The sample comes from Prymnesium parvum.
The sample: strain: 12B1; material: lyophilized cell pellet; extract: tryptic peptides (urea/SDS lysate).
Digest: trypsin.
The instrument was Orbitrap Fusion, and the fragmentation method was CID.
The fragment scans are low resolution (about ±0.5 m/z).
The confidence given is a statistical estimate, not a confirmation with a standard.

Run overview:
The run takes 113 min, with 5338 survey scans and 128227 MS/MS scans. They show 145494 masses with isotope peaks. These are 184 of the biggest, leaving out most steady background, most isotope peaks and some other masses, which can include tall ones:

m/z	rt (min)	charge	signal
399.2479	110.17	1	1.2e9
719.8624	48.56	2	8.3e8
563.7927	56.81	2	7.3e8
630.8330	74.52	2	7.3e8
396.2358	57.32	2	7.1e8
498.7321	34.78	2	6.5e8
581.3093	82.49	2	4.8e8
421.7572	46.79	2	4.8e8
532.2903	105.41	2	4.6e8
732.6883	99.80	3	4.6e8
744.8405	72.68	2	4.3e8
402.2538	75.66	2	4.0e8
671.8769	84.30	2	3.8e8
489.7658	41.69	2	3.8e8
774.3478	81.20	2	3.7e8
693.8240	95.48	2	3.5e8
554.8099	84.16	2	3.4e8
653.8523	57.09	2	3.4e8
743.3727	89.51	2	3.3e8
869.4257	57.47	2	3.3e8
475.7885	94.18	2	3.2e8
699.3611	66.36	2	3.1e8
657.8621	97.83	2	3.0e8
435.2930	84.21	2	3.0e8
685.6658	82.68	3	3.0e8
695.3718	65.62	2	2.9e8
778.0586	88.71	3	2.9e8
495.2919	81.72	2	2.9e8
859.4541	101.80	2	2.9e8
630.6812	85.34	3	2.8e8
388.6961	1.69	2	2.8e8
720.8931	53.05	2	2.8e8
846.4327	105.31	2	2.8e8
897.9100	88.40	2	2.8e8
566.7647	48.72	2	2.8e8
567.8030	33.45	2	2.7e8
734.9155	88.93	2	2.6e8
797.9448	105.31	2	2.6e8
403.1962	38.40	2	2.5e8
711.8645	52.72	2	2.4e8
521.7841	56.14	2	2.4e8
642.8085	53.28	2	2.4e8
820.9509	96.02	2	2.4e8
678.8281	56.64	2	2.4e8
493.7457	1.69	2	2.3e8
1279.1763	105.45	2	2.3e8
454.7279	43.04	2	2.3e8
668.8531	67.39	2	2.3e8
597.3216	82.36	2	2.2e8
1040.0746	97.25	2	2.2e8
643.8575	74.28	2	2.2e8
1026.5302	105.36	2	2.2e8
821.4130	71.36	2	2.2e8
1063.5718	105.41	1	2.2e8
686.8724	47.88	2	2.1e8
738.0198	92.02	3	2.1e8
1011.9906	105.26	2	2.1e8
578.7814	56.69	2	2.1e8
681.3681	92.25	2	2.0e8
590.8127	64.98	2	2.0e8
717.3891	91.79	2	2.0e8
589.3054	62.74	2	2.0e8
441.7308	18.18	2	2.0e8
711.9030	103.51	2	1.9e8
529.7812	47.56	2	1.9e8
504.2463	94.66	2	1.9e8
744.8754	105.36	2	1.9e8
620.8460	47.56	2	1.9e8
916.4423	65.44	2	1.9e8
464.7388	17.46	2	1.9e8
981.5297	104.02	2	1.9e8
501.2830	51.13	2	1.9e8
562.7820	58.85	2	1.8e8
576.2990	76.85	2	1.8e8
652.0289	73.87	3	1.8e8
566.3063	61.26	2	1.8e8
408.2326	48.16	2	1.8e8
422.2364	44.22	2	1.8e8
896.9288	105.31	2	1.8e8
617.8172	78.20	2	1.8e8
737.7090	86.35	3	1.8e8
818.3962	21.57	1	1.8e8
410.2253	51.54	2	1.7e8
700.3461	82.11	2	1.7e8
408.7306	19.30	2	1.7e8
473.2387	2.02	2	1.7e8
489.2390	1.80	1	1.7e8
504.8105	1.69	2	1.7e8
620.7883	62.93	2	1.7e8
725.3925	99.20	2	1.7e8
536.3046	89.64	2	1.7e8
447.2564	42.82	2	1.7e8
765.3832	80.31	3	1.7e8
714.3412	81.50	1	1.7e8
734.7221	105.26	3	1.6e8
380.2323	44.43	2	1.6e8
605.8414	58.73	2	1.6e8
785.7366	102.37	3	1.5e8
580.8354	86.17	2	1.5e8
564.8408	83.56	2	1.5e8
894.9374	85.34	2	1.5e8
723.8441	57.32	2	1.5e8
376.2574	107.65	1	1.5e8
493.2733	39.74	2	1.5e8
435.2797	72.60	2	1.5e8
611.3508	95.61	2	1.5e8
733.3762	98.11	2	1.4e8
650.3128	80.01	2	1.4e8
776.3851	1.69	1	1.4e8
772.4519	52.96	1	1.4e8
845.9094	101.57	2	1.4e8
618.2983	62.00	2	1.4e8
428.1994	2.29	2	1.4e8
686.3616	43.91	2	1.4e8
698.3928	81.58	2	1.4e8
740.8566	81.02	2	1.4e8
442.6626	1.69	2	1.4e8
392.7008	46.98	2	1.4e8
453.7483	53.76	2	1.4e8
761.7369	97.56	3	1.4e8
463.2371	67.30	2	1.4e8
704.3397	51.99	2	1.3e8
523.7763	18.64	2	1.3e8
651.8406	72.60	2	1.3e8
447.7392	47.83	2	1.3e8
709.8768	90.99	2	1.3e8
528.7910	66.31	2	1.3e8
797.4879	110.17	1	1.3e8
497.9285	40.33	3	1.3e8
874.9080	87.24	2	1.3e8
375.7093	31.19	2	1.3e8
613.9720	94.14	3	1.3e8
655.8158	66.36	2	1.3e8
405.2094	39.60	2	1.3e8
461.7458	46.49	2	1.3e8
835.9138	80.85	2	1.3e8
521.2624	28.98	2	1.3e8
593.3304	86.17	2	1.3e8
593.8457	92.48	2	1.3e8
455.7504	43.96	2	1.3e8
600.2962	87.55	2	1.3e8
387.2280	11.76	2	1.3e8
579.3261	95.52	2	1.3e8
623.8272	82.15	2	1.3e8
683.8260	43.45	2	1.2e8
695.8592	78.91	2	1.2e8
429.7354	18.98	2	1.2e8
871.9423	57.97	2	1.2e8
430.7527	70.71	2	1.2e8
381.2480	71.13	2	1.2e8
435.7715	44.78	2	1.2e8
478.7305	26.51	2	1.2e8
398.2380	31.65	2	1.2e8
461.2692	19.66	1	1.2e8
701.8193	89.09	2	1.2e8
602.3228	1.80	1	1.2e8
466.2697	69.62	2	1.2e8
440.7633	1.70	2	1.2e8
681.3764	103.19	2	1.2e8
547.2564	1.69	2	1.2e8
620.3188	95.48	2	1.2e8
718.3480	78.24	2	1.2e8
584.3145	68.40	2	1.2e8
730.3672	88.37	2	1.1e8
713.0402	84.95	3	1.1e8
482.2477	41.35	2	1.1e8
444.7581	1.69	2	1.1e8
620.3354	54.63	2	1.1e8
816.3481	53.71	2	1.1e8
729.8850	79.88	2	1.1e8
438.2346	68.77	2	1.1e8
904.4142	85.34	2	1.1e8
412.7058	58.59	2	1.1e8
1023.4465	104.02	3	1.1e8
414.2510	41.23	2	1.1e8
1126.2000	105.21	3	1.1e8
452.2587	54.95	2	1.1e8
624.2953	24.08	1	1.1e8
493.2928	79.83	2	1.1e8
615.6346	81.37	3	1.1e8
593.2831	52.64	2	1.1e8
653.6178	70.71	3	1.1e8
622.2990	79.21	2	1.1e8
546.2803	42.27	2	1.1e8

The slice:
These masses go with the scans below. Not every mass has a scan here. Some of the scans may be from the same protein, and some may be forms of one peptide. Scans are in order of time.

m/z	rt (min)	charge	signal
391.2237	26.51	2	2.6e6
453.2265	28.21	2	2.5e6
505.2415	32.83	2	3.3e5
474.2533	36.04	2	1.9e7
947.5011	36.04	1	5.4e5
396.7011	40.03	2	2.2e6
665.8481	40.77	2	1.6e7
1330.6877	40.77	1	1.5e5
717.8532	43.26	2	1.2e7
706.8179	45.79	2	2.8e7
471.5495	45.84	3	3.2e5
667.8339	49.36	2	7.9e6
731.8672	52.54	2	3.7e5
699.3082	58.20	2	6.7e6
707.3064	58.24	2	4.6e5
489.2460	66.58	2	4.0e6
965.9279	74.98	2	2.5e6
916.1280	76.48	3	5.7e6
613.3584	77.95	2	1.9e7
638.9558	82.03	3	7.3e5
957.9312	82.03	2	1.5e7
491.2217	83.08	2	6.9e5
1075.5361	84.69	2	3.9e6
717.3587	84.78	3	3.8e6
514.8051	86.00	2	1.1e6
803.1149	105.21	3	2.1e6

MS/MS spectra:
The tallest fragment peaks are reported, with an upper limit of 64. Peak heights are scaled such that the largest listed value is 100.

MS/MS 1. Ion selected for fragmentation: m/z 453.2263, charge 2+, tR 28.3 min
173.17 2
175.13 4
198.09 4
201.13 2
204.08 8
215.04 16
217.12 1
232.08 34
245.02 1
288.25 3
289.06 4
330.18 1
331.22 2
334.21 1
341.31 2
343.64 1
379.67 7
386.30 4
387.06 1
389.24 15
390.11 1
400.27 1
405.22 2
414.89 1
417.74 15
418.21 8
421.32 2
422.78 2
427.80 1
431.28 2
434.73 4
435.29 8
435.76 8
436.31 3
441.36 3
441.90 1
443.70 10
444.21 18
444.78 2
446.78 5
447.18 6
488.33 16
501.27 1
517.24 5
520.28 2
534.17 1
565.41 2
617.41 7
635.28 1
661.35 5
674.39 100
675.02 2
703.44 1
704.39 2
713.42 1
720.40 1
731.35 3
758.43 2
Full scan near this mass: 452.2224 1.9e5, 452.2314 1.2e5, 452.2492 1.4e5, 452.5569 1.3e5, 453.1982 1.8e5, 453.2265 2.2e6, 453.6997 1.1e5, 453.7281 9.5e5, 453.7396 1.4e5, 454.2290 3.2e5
Fragment ions: 175.13: y1 +R; 288.25: y2 +L; 389.24: y3 +T; 488.33: y4 +V; 617.41: y5 +E; 674.39: y6 +G; 417.74: y7²⁺ +C[Carbamidomethyl]; 232.08: b2 +AC[Carbamidomethyl]; 289.06: b3 +G; 418.21: b4 +E; 517.24: b5 +V; 731.35: b7 +TL; 215.04: b2-NH3; 204.08: a2; 444.21: parent-H2O²⁺; 390.11: y3 iso1
Putative peptide: AC[Carbamidomethyl]GEVTLR 99%

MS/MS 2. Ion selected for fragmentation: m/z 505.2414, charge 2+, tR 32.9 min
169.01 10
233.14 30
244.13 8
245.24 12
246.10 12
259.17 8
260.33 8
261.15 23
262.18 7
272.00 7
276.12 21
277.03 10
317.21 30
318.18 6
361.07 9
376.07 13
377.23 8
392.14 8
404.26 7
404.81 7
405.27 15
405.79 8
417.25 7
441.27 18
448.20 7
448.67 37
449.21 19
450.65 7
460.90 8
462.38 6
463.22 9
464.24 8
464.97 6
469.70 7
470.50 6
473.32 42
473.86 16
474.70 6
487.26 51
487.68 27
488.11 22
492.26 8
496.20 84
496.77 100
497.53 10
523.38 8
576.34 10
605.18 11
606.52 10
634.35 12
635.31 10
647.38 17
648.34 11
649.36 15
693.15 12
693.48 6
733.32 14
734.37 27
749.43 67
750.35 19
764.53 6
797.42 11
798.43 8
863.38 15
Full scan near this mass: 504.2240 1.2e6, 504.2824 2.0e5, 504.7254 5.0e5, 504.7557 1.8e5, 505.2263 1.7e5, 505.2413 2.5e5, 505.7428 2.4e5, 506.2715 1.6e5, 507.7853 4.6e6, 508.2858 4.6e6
Fragment ions: 246.10: y2 +AR; 317.21: y3 +A; 487.26: y5 +GL; 634.35: y6 +M[Oxidation]; 749.43: y7 +D; 261.15: b2 +M[Oxidation]I; 376.07: b3 +D; 523.38: b4 +M[Oxidation]; 693.15: b6 +GL; 764.53: b7 +A; 233.14: a2; 244.13: y5²⁺ or b2-NH3; 496.20: parent-H2O²⁺; 750.35: y7 iso1
Putative peptide: M[Oxidation]IDM[Oxidation]GLAAR 98%

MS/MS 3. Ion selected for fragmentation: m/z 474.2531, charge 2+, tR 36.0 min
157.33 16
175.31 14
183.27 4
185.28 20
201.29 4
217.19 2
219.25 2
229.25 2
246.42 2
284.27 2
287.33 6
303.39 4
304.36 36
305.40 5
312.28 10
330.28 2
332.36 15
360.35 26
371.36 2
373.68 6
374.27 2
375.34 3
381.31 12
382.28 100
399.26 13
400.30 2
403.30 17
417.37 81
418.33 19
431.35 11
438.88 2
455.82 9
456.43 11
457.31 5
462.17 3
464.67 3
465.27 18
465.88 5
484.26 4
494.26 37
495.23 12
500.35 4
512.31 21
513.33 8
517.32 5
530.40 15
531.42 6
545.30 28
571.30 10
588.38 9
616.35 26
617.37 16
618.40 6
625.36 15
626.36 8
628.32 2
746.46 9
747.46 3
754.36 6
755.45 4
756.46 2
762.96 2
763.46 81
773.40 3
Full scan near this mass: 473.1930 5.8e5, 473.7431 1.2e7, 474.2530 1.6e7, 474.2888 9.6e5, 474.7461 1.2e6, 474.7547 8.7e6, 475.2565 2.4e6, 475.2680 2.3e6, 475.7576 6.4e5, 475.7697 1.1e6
Fragment ions: 175.31: y1 +R; 303.39: y2 +Q; 360.35: y3 +G; 431.35: y4 +A; 545.30: y5 +N; 616.35: y6 +A; 763.46: y7 +F; 382.28: y7²⁺; 438.88: y8²⁺ +I; 185.28: b2 +AI; 332.36: b3 +F; 403.30: b4 +A; 517.32: b5 +N; 588.38: b6 +A; 773.40: b8 +GQ; 746.46: y7-NH3; 500.35: b5-NH3; 571.30: b6-NH3; 628.32: b7-NH3; 157.33: a2; 304.36: a3; 375.34: a4; 465.27: parent-H2O²⁺; 747.46: y7-NH3 iso1
Putative peptide: AIFANAGQR 99%

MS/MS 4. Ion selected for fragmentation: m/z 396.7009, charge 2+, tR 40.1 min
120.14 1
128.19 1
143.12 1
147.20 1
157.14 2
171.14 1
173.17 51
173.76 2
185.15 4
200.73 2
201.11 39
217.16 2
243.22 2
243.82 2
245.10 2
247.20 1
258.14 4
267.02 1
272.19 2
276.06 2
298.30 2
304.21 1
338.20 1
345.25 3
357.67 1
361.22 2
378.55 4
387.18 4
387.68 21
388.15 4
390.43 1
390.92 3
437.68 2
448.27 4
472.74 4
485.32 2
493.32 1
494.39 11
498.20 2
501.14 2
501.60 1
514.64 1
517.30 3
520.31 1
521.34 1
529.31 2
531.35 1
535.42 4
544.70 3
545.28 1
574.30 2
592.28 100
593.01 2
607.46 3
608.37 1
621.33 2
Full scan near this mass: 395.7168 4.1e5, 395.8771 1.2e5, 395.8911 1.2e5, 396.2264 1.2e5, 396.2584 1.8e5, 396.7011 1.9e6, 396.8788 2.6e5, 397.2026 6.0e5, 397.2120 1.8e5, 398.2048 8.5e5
Fragment ions: 361.22: y2 +WR; 448.27: y3 +S; 535.42: y4 +S; 592.28: y5 +G; 201.11: b2 +SL; 258.14: b3 +G; 345.25: b4 +S; 157.14: y1-H2O; 517.30: y4-H2O; 173.17: a2; 387.68: parent-H2O²⁺
Putative peptide: SLGSSWR 90%

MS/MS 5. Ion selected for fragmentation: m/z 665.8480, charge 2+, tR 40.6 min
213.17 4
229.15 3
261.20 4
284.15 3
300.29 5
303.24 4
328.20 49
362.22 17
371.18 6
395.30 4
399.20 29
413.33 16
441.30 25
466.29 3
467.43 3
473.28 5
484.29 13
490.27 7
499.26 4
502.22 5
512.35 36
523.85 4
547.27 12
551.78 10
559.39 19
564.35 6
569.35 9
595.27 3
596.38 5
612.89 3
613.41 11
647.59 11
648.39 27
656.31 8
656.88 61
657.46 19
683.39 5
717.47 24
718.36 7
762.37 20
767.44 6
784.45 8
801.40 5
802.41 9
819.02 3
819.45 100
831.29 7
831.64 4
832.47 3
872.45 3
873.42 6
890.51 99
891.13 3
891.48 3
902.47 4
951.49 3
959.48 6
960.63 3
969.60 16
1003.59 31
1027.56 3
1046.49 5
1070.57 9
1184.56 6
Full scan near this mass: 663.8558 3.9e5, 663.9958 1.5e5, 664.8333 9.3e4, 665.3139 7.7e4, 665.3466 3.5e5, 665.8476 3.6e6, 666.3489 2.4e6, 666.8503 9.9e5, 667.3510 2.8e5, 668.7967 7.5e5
Fragment ions: 261.20: y2 +NK; 362.22: y3 +T; 490.27: y4 +Q; 547.27: y5 +G; 648.39: y6 +T; 762.37: y7 +N; 819.45: y8 +G; 890.51: y9 +A; 1003.59: y10 +I; 551.78: y11²⁺ +V; 229.15: b2 +LD; 328.20: b3 +V; 441.30: b4 +I; 512.35: b5 +A; 569.35: b6 +G; 683.39: b7 +N; 784.45: b8 +T; 969.60: b10 +GQ; 1070.57: b11 +T; 1184.56: b12 +N; 473.28: y4-NH3; 801.40: y8-H2O; 802.41: y8-NH3; 872.45: y9-H2O; 873.42: y9-NH3; 767.44: b8-NH3; 951.49: b10-H2O; 300.29: a3; 413.33: a4; 484.29: a5; 656.88: parent-H2O²⁺
Putative peptide: LDVIAGNTGQTNK 99%

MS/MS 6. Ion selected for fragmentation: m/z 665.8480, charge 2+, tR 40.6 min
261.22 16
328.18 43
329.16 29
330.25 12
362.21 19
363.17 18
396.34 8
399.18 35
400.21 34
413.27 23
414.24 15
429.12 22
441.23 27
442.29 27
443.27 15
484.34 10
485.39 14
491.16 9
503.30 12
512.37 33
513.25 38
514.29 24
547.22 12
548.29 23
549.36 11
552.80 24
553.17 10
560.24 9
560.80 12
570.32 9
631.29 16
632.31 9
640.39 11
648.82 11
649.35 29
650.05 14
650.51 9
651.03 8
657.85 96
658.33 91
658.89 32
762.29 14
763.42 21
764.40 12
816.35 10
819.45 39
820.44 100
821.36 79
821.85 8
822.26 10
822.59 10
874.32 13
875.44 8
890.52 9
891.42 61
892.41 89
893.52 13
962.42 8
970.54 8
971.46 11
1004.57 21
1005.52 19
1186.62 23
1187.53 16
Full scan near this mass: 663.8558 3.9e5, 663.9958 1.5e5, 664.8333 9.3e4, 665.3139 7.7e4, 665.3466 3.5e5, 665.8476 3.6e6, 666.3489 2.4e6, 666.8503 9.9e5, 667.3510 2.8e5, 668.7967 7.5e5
Same precursor as scan 5 and at about the same time. Recurring here: scan 5's b4, b5, y2, y3, y5, y7, y8 and y9.
Fragment ions: 261.22: y2 +NK; 362.21: y3 +T; 547.22: y5 +GQ; 762.29: y7 +NT; 819.45: y8 +G; 890.52: y9 +A; 328.18: b3 +LDV; 441.23: b4 +I; 512.37: b5 +A; 631.29: y6-NH3; 413.27: a4; 484.34: a5
Putative peptide: LDVIAGNTGQTNK 90%

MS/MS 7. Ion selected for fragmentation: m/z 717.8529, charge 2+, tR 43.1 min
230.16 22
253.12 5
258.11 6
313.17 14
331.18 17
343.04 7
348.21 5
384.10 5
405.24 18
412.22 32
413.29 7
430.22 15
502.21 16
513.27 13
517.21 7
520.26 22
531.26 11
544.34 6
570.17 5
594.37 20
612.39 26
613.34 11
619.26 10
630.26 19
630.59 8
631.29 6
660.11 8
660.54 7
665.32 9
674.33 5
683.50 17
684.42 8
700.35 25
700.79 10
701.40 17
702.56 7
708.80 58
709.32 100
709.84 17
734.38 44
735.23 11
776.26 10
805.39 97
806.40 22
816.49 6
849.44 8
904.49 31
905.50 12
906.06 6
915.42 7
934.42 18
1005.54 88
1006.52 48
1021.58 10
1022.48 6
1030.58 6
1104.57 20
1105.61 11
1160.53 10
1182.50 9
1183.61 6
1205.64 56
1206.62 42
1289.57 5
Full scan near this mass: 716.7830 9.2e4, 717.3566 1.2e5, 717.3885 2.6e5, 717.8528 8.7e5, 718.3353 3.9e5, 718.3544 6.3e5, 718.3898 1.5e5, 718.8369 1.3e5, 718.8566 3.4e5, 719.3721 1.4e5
Fragment ions: 348.21: y3 +NSK; 405.24: y4 +G; 520.26: y5 +D; 619.26: y6 +V; 734.38: y7 +D; 805.39: y8 +A; 904.49: y9 +V; 1005.54: y10 +T; 1104.57: y11 +V; 1205.64: y12 +T; 230.16: b2 +TQ; 331.18: b3 +T; 430.22: b4 +V; 531.26: b5 +T; 630.26: b6 +V; 816.49: b8 +AD; 915.42: b9 +V; 1030.58: b10 +D; 502.21: y5-H2O; 594.37: y12-H2O²⁺; 313.17: b3-H2O; 412.22: b4-H2O; 513.27: b5-H2O; 612.39: b6-H2O; 708.80: parent-H2O²⁺; 735.23: y7 iso1; 806.40: y8 iso1; 905.50: y9 iso1; 1006.52: y10 iso1; 1105.61: y11 iso1; 1206.62: y12 iso1
Putative peptide: TQTVTVADVDGNSK 99%

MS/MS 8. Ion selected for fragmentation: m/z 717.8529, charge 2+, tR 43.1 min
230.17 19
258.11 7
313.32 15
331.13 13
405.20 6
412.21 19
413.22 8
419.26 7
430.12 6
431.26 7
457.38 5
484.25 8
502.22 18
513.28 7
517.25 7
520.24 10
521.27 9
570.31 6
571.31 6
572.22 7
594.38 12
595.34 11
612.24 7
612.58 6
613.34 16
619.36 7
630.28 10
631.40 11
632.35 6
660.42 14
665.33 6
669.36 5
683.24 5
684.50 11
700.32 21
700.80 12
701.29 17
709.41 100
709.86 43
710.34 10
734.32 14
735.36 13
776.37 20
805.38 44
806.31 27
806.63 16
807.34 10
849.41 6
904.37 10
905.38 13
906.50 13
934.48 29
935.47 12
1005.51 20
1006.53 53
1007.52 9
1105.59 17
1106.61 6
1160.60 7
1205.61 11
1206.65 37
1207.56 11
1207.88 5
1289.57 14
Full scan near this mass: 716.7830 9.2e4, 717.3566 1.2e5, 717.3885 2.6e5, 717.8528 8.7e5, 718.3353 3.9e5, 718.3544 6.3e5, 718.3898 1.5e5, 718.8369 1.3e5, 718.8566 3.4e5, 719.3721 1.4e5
The same precursor as scan 7 and at about the same time. The peaks in common include scan 7's y4, y5, y6, y7, y8, y9, y10 and y12.
Fragment ions: 405.20: y4; 520.24: y5 +D; 619.36: y6 +V; 734.32: y7 +D; 805.38: y8 +A; 904.37: y9 +V; 1005.51: y10 +T; 1205.61: y12 +TV; 230.17: b2 +TQ; 331.13: b3 +T; 430.12: b4 +V; 630.28: b6 +TV; 502.22: y5-H2O; 412.21: b4-H2O; 513.28: b5-H2O; 612.24: b6-H2O; 613.34: b6-NH3; 683.24: b7-H2O; 806.31: y8 iso1
Putative peptide: TQTVTVADVDGNSK 99%

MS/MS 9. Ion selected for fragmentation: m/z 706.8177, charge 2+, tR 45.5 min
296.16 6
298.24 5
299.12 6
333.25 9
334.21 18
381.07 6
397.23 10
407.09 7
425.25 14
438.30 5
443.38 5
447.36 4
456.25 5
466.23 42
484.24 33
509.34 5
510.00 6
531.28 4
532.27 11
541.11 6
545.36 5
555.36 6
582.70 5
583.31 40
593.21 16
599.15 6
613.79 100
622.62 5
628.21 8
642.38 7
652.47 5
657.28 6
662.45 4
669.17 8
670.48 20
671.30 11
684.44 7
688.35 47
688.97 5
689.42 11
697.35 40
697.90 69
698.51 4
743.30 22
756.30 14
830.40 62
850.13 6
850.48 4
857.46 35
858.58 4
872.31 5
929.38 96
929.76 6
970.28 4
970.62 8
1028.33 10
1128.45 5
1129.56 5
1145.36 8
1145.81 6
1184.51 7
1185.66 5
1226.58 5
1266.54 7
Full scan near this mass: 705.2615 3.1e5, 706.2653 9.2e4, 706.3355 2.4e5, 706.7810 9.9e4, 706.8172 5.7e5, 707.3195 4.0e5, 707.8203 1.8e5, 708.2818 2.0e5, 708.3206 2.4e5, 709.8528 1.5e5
Fragment ions: 381.07: y3 +AYK; 541.11: y4 +C[Carbamidomethyl]; 628.21: y5 +S; 743.30: y6 +D; 830.40: y7 +S; 929.38: y8 +V; 1028.33: y9 +V; 1226.58: y11 +PT; 613.79: y11²⁺; 484.24: b5; 583.31: b6 +V; 670.48: b7 +S; 872.31: b9 +DS; 1266.54: b12 +C[Carbamidomethyl]AY; 466.23: b5-H2O; 652.47: b7-H2O; 456.25: a5; 555.36: a6; 642.38: a7; 697.90: parent-H2O²⁺; 671.30: b7 iso1
Putative peptide: ADPTVVSDSC[Carbamidomethyl]AYK 99%

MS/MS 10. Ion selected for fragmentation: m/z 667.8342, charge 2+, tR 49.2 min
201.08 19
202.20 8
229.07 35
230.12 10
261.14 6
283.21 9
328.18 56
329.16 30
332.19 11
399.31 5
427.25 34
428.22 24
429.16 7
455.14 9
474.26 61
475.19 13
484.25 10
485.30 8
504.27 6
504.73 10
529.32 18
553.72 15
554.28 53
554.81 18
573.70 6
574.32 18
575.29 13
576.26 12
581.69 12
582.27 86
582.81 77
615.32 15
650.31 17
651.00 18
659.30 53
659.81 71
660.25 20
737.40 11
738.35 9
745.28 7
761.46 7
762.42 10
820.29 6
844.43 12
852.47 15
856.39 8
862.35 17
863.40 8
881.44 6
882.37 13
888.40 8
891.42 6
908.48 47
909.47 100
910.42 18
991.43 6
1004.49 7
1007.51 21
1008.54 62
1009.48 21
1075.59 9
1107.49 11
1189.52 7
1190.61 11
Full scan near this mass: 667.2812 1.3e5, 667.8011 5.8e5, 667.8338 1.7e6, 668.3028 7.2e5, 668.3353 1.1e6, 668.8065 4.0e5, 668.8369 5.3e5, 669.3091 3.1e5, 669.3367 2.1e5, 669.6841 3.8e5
Fragment ions: 261.14: y2 +NK; 332.19: y3 +A; 574.32: y5 +NQ; 737.40: y6 +Y; 908.48: y8 +GN; 1007.51: y9 +V; 504.73: y9²⁺; 554.28: y10²⁺ +V; 229.07: b2 +DI; 328.18: b3 +V; 427.25: b4 +V; 484.25: b5 +G; 761.46: b7 +NY; 891.42: y8-NH3; 201.08: a2; 399.31: a4; 659.30: parent-H2O²⁺; 659.81: parent-NH3²⁺
Putative peptide: DIVVGNYNQANK 99%

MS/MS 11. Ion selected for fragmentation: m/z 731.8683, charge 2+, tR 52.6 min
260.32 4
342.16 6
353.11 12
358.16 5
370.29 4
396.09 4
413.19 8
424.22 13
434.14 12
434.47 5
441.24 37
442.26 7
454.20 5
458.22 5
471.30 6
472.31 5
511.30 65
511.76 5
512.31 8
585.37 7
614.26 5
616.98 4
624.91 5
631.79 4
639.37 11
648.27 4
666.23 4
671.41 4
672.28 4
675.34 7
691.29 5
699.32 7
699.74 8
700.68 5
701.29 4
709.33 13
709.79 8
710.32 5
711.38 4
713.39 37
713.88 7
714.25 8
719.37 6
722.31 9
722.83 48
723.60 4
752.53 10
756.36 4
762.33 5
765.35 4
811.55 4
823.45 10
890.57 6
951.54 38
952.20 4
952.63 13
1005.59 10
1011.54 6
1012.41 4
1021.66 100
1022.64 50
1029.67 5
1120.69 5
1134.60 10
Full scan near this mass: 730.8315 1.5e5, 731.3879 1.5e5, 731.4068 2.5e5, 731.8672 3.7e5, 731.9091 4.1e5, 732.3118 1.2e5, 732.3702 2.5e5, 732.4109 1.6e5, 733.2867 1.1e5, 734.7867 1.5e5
Fragment ions: 260.32: y2 +LK; 434.14: y4 +SS; 762.33: y7 +NTI; 890.57: y8 +Q; 1005.59: y9 +D; 1134.60: y10 +E; 458.22: b4; 701.29: b6 +DQ; 1029.67: b9 +NTI; 441.24: b4-NH3; 1011.54: b9-H2O; 722.83: parent-H2O²⁺; 442.26: b4-NH3 iso1
Putative peptide: LSQEDQNTISSLK 99%

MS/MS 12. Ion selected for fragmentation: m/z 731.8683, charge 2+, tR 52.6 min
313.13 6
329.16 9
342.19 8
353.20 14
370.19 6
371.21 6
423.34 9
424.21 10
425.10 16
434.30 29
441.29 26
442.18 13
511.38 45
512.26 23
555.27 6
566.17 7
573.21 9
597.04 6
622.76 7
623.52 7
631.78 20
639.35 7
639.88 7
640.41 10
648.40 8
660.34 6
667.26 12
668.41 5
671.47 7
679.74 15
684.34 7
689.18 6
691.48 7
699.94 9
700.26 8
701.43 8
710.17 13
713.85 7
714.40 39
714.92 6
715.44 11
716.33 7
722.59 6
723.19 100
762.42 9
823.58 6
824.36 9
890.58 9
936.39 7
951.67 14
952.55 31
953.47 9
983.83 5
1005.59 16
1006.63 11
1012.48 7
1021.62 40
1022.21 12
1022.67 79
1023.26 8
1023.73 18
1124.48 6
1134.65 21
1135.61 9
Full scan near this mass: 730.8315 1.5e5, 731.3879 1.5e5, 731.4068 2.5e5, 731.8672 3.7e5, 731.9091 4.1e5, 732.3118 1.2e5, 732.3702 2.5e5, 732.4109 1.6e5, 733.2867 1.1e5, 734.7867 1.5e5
The same precursor as scan 11 and at about the same time. The peaks in common include that scan's y4, y7, y8, y9 and y10.
Fragment ions: 434.30: y4; 648.40: y6 +TI; 762.42: y7 +N; 890.58: y8 +Q; 1005.59: y9 +D; 1134.65: y10 +E; 631.78: y11²⁺ +Q; 329.16: b3 +LSQ; 573.21: b5 +ED; 441.29: b4-NH3; 555.27: b5-H2O; 684.34: b6-NH3; 1012.48: b9-NH3; 723.19: parent-H2O²⁺; 1006.63: y9 iso1; 1135.61: y10 iso1
Putative peptide: LSQEDQNTISSLK 99%

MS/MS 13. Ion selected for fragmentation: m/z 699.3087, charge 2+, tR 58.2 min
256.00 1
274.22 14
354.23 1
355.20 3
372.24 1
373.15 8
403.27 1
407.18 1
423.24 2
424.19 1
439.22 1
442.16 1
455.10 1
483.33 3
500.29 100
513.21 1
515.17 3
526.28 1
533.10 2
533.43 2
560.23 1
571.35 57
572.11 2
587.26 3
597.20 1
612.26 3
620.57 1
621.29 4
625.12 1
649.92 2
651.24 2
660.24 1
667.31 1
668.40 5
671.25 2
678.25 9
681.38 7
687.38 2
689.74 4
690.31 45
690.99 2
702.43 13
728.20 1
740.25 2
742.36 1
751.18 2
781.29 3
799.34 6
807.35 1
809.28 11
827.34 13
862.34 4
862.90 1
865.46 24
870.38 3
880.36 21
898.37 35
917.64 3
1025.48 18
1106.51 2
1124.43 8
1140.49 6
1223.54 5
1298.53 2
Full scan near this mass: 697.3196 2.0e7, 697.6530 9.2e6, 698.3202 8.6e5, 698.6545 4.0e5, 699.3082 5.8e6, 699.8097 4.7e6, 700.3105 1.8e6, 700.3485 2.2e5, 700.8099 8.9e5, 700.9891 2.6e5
Fragment ions: 274.22: y2 +VR; 403.27: y3 +E; 500.29: y4 +P; 571.35: y5 +A; 702.43: y6 +M; 865.46: y7 +Y; 1025.48: y8 +C[Carbamidomethyl]; 1140.49: y9 +D; 621.29: y10²⁺ +T; 373.15: b4; 533.10: b5 +C[Carbamidomethyl]; 827.34: b7 +YM; 898.37: b8 +A; 1124.43: b10 +PE; 483.33: y4-NH3; 355.20: b4-H2O; 515.17: b5-H2O; 678.25: b6-H2O; 809.28: b7-H2O; 880.36: b8-H2O; 799.34: a7; 870.38: a8; 690.31: parent-H2O²⁺
Putative peptide: VGTDC[Carbamidomethyl]YMAPEVR 99%

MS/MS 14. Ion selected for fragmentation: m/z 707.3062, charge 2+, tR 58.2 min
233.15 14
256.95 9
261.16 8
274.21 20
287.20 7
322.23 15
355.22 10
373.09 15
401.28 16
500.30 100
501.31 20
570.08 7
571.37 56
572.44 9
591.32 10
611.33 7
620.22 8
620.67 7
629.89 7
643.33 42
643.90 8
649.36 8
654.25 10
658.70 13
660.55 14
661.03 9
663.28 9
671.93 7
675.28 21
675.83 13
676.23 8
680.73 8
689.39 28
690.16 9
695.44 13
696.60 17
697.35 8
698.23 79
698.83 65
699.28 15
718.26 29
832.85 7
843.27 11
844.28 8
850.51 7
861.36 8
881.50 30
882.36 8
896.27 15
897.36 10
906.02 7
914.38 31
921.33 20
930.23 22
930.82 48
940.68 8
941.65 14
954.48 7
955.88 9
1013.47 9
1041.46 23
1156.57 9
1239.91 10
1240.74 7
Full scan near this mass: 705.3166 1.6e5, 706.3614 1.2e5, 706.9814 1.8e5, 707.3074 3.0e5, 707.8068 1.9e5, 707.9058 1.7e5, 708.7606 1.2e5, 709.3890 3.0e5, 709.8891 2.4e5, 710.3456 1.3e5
Relative to scan 13, this peptide measures about 15.99 Da heavier. The peaks in common include scan 13's b4, y2, y4 and y5. Shifted by that mass: scan 13's b7 to 843.27, b8 to 914.38, y6 to 718.26, y7 to 881.50, y8 to 1041.46.
Fragment ions: 274.21: y2 +VR; 500.30: y4 +PE; 571.37: y5 +A; 718.26: y6 +M[Oxidation]; 881.50: y7 +Y; 1041.46: y8 +C[Carbamidomethyl]; 1156.57: y9 +D; 373.09: b4; 843.27: b7 +C[Carbamidomethyl]YM[Oxidation]; 914.38: b8 +A; 355.22: b4-H2O; 896.27: b8-H2O; 698.23: parent-H2O²⁺; 501.31: y4 iso1; 572.44: y5 iso1; 882.36: y7 iso1; 897.36: b8-H2O iso1
Putative peptide: VGTDC[Carbamidomethyl]YM[Oxidation]APEVR 99%

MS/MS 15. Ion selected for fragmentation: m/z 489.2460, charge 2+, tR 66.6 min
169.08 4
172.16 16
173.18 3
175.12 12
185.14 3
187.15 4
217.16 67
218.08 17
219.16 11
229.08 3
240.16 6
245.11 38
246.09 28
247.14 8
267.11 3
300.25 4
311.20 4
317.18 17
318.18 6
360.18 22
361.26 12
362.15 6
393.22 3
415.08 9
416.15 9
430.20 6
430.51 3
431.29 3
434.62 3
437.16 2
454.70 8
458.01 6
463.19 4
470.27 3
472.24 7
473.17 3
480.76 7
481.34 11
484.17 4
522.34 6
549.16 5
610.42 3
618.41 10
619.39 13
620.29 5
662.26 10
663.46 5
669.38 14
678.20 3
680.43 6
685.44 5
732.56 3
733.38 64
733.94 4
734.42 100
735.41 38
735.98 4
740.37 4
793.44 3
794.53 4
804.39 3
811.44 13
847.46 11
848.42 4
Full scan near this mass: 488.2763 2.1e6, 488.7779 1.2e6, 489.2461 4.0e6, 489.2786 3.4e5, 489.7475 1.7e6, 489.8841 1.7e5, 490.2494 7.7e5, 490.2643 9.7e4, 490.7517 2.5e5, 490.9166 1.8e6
Fragment ions: 175.12: y1 +R; 317.18: y3 +AA; 430.20: y4 +L; 618.41: y6 +MG; 733.38: y7 +D; 245.11: b2 +MI; 360.18: b3 +D; 300.25: y3-NH3; 470.27: y5-NH3; 217.16: a2; 463.19: a4
Putative peptide: MIDMGLAAR 99%

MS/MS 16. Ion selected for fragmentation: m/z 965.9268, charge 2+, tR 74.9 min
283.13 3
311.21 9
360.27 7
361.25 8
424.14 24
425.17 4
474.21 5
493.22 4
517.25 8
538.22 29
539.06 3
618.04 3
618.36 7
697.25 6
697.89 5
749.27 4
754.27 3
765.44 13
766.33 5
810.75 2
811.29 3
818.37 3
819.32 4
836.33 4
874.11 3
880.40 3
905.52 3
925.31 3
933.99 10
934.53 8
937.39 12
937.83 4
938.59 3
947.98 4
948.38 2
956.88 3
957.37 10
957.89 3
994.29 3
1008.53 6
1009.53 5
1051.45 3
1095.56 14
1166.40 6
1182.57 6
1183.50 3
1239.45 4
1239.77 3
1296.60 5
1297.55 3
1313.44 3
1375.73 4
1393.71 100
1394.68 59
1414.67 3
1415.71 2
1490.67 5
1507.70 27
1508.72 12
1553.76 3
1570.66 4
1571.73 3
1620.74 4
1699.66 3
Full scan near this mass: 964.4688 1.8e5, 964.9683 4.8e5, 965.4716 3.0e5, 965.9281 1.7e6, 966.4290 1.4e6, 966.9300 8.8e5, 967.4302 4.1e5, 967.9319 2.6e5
Fragment ions: 361.25: y3 +EGR; 517.25: y5 +GV; 765.44: y7 +FT; 880.40: y8 +D; 937.39: y9 +G; 1008.53: y10 +A; 1095.56: y11 +S; 1182.57: y12 +S; 1393.71: y15 +PGG; 1507.70: y16 +N; 1620.74: y17 +L; 311.21: b2 +M[Oxidation]Y; 424.14: b3 +L; 538.22: b4 +N; 749.27: b7 +PGG; 836.33: b8 +S; 1051.45: b11 +SAG; 1166.40: b12 +D; 1313.44: b13 +F; 1414.67: b14 +T; 1570.66: b16 +GV; 1699.66: b17 +E; 1375.73: y15-H2O; 1490.67: y16-NH3; 818.37: b8-H2O; 819.32: b8-NH3; 905.52: b9-H2O; 1553.76: b16-NH3; 283.13: a2; 425.17: b3 iso1; 539.06: b4 iso1; 766.33: y7 iso1; 1183.50: y12 iso1; 1394.68: y15 iso1; 1415.71: b14 iso1; 1508.72: y16 iso1; 1571.73: b16 iso1
Putative peptide: M[Oxidation]YLNPGGSSAGDFTGVEGR 99%

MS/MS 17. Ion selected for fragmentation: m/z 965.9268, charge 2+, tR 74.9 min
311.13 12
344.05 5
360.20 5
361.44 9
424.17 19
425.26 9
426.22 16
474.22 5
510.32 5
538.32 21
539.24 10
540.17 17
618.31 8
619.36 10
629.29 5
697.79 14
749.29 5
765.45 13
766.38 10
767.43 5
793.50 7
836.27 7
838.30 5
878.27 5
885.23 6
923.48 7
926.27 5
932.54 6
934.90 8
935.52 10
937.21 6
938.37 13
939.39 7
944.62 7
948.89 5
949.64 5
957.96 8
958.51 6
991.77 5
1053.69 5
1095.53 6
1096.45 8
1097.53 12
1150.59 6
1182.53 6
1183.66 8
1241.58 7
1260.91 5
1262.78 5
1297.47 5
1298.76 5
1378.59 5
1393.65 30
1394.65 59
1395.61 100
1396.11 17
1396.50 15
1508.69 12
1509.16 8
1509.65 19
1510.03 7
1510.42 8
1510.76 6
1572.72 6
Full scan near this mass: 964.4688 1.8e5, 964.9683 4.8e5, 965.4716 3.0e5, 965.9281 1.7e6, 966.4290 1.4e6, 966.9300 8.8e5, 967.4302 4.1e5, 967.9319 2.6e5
Same precursor as scan 16 and at about the same time. The peaks in common include that scan's b3, b4, b7, b8, y7, y11, y12 and y15.
Fragment ions: 765.45: y7; 1095.53: y11; 1182.53: y12 +S; 1393.65: y15 +PGG; 697.79: y15²⁺; 311.13: b2 +M[Oxidation]Y; 424.17: b3 +L; 538.32: b4 +N; 749.29: b7 +PGG; 836.27: b8 +S; 923.48: b9 +S; 510.32: a4; 618.31: y6 or b5-NH3; 539.24: b4 iso1
Putative peptide: M[Oxidation]YLNPGGSSAGDFTGVEGR 99%

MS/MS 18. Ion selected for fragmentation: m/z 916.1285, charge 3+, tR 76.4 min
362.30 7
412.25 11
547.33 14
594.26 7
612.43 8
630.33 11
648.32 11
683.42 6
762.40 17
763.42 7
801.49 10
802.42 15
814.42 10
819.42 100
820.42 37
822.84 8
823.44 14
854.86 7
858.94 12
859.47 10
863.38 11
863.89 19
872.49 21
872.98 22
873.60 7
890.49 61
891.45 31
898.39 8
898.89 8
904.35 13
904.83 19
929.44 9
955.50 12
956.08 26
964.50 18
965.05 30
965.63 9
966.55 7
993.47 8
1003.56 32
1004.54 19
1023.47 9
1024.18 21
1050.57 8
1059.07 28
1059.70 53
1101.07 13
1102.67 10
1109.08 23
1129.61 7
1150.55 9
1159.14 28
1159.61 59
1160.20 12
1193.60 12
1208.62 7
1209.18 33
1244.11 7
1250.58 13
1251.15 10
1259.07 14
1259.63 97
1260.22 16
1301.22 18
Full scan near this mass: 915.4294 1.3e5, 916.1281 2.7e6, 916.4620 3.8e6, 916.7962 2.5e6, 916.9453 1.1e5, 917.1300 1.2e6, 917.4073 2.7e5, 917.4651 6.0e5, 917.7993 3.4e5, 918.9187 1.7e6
Against scan 5, this peptide measures about 1415.68 Da heavier. The peaks in common include scan 5's y3, y5, y6, y7, y8, y9 and y10. Moved by the same mass, divided by the ion's charge: scan 5's y11²⁺ to 1259.63 (y25²⁺ here).
Fragment ions: 362.30: y3 +TNK; 547.33: y5 +GQ; 648.32: y6 +T; 762.40: y7 +N; 819.42: y8 +G; 890.49: y9 +A; 1003.56: y10 +I; 1102.67: y11 +V; 858.94: y17²⁺; 1023.47: y20²⁺ +DVD; 1059.07: y21²⁺ +A; 1159.14: y23²⁺ +TV; 1208.62: y24²⁺ +V; 1259.63: y25²⁺ +T; 630.33: b6; 822.84: b16²⁺; 929.44: b18²⁺ +VI; 964.50: b19²⁺ +A; 993.47: b20²⁺ +G; 1244.11: b25²⁺; 801.49: y8-H2O; 802.42: y8-NH3; 412.25: b4-H2O; 612.43: b6-H2O; 683.42: b7-H2O; 898.39: b9-NH3; 955.50: b19-H2O²⁺; 872.49: b17²⁺ or y9-H2O; 763.42: y7 iso1; 820.42: y8 iso1; 891.45: y9 iso1; 1004.54: y10 iso1
Putative peptide: TQTVTVADVDGNSKLDVIAGNTGQTNK 99%

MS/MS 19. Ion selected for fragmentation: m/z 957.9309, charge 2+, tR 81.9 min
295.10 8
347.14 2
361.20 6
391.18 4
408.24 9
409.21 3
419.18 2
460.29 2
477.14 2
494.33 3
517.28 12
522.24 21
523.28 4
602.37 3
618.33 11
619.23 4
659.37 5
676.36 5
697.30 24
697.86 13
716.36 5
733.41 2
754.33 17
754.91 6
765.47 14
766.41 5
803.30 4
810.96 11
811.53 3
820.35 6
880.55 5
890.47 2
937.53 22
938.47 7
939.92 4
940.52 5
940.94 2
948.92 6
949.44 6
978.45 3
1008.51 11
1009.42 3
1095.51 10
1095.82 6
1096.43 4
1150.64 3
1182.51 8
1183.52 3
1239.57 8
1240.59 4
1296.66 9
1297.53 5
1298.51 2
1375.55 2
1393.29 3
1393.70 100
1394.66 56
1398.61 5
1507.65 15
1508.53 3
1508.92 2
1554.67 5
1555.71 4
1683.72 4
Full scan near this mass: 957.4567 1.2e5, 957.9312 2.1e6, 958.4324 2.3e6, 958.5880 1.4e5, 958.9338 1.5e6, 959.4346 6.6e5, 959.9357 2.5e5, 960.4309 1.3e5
Relative to scan 16, the neutral mass is about 15.99 Da lighter. Shared peaks include scan 16's y7, y8, y9, y10, y11, y12, y15 and y16. Moved by the same mass: that scan's b2 to 295.10, b3 to 408.24, b4 to 522.24, b7 to 733.41, b8 to 820.35.
Fragment ions: 361.20: y3 +EGR; 460.29: y4 +V; 517.28: y5 +G; 618.33: y6 +T; 765.47: y7 +F; 880.55: y8 +D; 937.53: y9 +G; 1008.51: y10 +A; 1095.51: y11 +S; 1182.51: y12 +S; 1239.57: y13 +G; 1296.66: y14 +G; 1393.70: y15 +P; 697.30: y15²⁺; 1507.65: y16 +N; 754.33: y16²⁺; 810.96: y17²⁺ +L; 295.10: b2 +MY; 408.24: b3 +L; 522.24: b4 +N; 676.36: b6 +PG; 733.41: b7 +G; 820.35: b8 +S; 978.45: b10 +SA; 1150.64: b12 +GD; 1297.53: b13 +F; 1398.61: b14 +T; 1554.67: b16 +GV; 1683.72: b17 +E; 1375.55: y15-H2O; 391.18: b3-NH3; 602.37: b5-NH3; 659.37: b6-NH3; 716.36: b7-NH3; 803.30: b8-NH3; 890.47: b9-NH3; 494.33: a4; 948.92: parent-H2O²⁺; 409.21: b3 iso1; 523.28: b4 iso1; 766.41: y7 iso1; 938.47: y9 iso1; 1009.42: y10 iso1; 1183.52: y12 iso1; 1240.59: y13 iso1; 1298.51: b13 iso1; 1394.66: y15 iso1; 1508.53: y16 iso1; 1555.71: b16 iso1
Putative peptide: MYLNPGGSSAGDFTGVEGR 99%

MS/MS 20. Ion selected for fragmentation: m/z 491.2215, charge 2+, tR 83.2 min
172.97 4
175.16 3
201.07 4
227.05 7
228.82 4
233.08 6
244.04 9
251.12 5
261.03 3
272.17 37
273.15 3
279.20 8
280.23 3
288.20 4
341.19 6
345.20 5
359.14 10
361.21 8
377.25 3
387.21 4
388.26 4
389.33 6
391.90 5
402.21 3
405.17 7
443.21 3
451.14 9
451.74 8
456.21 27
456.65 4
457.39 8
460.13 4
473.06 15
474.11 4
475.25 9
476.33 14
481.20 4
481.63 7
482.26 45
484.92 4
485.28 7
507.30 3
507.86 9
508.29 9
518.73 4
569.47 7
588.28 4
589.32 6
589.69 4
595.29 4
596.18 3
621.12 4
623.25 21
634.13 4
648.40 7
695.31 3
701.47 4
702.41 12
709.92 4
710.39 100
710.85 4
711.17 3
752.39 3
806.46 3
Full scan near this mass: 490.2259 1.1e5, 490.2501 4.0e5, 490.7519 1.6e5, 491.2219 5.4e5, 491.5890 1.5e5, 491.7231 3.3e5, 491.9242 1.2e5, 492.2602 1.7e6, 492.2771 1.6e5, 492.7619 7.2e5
Fragment ions: 175.16: y1 +R; 361.21: y2 +W; 476.33: y3 +D; 623.25: y4 +F; 710.39: y5 +S; 272.17: b3 +DGV; 359.14: b4 +S; 341.19: b4-H2O; 244.04: a3; 482.26: parent-H2O²⁺
Putative peptide: DGVSFDWR 99%

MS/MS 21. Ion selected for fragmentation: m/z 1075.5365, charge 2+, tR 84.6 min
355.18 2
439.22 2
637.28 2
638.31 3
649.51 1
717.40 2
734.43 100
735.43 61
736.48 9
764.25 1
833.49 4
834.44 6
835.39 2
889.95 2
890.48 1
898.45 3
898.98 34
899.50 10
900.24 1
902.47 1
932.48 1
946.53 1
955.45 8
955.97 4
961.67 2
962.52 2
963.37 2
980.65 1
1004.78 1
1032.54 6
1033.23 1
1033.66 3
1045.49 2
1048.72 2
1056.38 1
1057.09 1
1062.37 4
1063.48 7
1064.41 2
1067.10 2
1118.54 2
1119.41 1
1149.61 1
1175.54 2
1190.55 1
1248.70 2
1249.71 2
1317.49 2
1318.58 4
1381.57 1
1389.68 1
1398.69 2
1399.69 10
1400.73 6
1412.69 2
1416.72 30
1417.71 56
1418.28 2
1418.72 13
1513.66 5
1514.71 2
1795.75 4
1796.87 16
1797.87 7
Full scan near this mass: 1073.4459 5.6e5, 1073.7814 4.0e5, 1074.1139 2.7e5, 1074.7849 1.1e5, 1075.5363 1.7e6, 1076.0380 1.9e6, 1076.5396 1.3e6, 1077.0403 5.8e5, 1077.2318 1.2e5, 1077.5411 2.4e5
Fragment ions: 439.22: y3 +TYR; 637.28: y5 +PT; 734.43: y6 +P; 833.49: y7 +V; 1032.54: y9 +AQ; 1248.70: y11 +TD; 898.45: y16²⁺; 955.45: y17²⁺ +I; 638.31: b6; 902.47: b8 +TY; 1118.54: b10 +TD; 1416.72: b13 +AQV; 1513.66: b14 +P; 717.40: y6-NH3; 1398.69: b13-H2O; 1399.69: b13-NH3; 735.43: y6 iso1; 1119.41: b10 iso1; 1249.71: y11 iso1; 1400.73: b13-NH3 iso1; 1514.71: b14 iso1
Putative peptide: LQIPGETYTDAQVPPTTYR 99%

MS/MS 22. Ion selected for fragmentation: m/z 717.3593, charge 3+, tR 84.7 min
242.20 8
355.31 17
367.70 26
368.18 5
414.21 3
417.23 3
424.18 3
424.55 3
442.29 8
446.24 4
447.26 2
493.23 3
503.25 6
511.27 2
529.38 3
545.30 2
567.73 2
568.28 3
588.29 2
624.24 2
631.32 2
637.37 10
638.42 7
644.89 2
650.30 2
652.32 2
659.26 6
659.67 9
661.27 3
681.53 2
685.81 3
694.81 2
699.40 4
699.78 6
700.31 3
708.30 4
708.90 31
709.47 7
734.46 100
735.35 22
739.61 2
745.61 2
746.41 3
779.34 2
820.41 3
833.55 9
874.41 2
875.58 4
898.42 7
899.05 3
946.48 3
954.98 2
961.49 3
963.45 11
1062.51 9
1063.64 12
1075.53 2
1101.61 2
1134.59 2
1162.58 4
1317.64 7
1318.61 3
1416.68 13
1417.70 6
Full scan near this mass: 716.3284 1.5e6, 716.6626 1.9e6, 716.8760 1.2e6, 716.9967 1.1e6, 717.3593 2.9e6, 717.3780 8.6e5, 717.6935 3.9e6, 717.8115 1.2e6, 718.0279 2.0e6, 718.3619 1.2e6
The same neutral mass as scan 21, at another charge and at about the same time. Shared peaks include scan 21's b13, y5, y6 and y7.
Fragment ions: 637.37: y5; 734.46: y6 +P; 367.70: y6²⁺; 833.55: y7 +V; 961.49: y8 +Q; 242.20: b2 +LQ; 355.31: b3 +I; 1317.64: b12; 659.67: b12²⁺; 1416.68: b13 +V; 708.90: b13²⁺; 735.35: y6 iso1; 1318.61: b12 iso1; 1417.70: b13 iso1
Putative peptide: LQIPGETYTDAQVPPTTYR 90%

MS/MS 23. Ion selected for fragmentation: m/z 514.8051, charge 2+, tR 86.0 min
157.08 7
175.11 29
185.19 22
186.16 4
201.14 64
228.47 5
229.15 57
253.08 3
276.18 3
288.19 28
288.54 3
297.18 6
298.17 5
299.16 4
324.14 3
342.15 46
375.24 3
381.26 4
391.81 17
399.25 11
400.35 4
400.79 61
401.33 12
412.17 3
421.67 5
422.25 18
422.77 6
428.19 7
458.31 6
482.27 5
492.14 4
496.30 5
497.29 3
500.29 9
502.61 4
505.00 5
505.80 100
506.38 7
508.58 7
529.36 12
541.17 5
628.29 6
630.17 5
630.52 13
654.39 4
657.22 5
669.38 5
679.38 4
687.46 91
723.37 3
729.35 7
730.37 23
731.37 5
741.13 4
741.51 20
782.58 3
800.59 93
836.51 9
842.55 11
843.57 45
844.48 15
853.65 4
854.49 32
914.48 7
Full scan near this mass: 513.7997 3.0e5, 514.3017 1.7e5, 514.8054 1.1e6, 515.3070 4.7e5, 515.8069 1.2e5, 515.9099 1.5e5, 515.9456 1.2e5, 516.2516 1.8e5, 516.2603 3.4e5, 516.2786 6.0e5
Fragment ions: 175.11: y1 +R; 288.19: y2 +I; 401.33: y3 +L; 529.36: y4 +Q; 630.52: y5 +T; 687.46: y6 +G; 800.59: y7 +L; 400.79: y7²⁺; 229.15: b2 +DI; 342.15: b3 +L; 399.25: b4 +G; 500.29: b5 +T; 628.29: b6 +Q; 741.51: b7 +L; 854.49: b8 +I; 157.08: y1-H2O; 669.38: y6-H2O; 782.58: y7-H2O; 391.81: y7-H2O²⁺; 324.14: b3-H2O; 381.26: b4-H2O; 482.27: b5-H2O; 723.37: b7-H2O; 836.51: b8-H2O; 201.14: a2; 505.80: parent-H2O²⁺; 400.35: b4 iso1
Putative peptide: DILGTQLIR 99%

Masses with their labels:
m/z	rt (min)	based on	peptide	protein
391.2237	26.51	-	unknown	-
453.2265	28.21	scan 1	AC[Carbamidomethyl]GEVTLR	Glutathione transferase (A0AB34K1Q1)
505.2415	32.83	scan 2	M[Oxidation]IDM[Oxidation]GLAAR	cGMP-dependent protein kinase (A0AB34ILH4)
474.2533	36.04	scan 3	AIFANAGQR	PSI domain-containing protein (A0AB34JA34)
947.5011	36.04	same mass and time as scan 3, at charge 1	AIFANAGQR	PSI domain-containing protein (A0AB34JA34)
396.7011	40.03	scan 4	SLGSSWR	cGMP-dependent protein kinase (A0AB34ILH4)
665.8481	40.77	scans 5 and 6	LDVIAGNTGQTNK	PSI domain-containing protein (A0AB34JA34)
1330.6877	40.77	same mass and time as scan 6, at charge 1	LDVIAGNTGQTNK	PSI domain-containing protein (A0AB34JA34)
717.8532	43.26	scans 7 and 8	TQTVTVADVDGNSK	PSI domain-containing protein (A0AB34JA34)
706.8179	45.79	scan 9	ADPTVVSDSC[Carbamidomethyl]AYK	PSI domain-containing protein (A0AB34JA34)
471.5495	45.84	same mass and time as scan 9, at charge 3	ADPTVVSDSC[Carbamidomethyl]AYK	PSI domain-containing protein (A0AB34JA34)
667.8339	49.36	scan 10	DIVVGNYNQANK	PSI domain-containing protein (A0AB34JA34)
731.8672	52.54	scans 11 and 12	LSQEDQNTISSLK	Cilia- and flagella-associated protein 58 central coiled coil domain-containing protein (A0AB34IP63)
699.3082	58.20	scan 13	VGTDC[Carbamidomethyl]YMAPEVR	cGMP-dependent protein kinase (A0AB34ILH4)
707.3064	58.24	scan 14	VGTDC[Carbamidomethyl]YM[Oxidation]APEVR	cGMP-dependent protein kinase (A0AB34ILH4)
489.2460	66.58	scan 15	MIDMGLAAR	cGMP-dependent protein kinase (A0AB34ILH4)
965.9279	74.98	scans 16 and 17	M[Oxidation]YLNPGGSSAGDFTGVEGR	PSI domain-containing protein (A0AB34JA34)
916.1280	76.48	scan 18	TQTVTVADVDGNSKLDVIAGNTGQTNK	PSI domain-containing protein (A0AB34JA34)
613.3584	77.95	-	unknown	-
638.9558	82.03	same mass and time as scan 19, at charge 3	MYLNPGGSSAGDFTGVEGR	PSI domain-containing protein (A0AB34JA34)
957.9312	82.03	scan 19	MYLNPGGSSAGDFTGVEGR	PSI domain-containing protein (A0AB34JA34)
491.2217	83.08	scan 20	DGVSFDWR	C2 domain-containing protein (A0AB34IST8)
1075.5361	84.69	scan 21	LQIPGETYTDAQVPPTTYR	PSI domain-containing protein (A0AB34JA34)
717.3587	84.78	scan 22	LQIPGETYTDAQVPPTTYR	PSI domain-containing protein (A0AB34JA34)
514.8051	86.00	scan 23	DILGTQLIR	Cilia- and flagella-associated protein 58 central coiled coil domain-containing protein (A0AB34IP63)
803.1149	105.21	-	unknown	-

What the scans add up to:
- Scans 2, 4, 13, 14 and 15: 3 peptides of cGMP-dependent protein kinase (AB1Y20_012674, A0AB34ILH4). These scans cover residues 766-772, 869-877 and 889-900 of its 1065 residues.
- Scans 3, 5, 6, 7, 8, 9, 10, 16, 17, 18, 19, 21 and 22: 8 peptides of PSI domain-containing protein (AB1Y20_002843, A0AB34JA34). These scans cover residues 23-35, 60-78, 457-483, 636-644, 752-770 and 961-972 of its 2154 residues.
- Scans 11, 12 and 23: 2 peptides of Cilia- and flagella-associated protein 58 central coiled coil domain-containing protein (AB1Y20_010610, A0AB34IP63). These scans cover residues 87-99 and 614-622 of its 877 residues.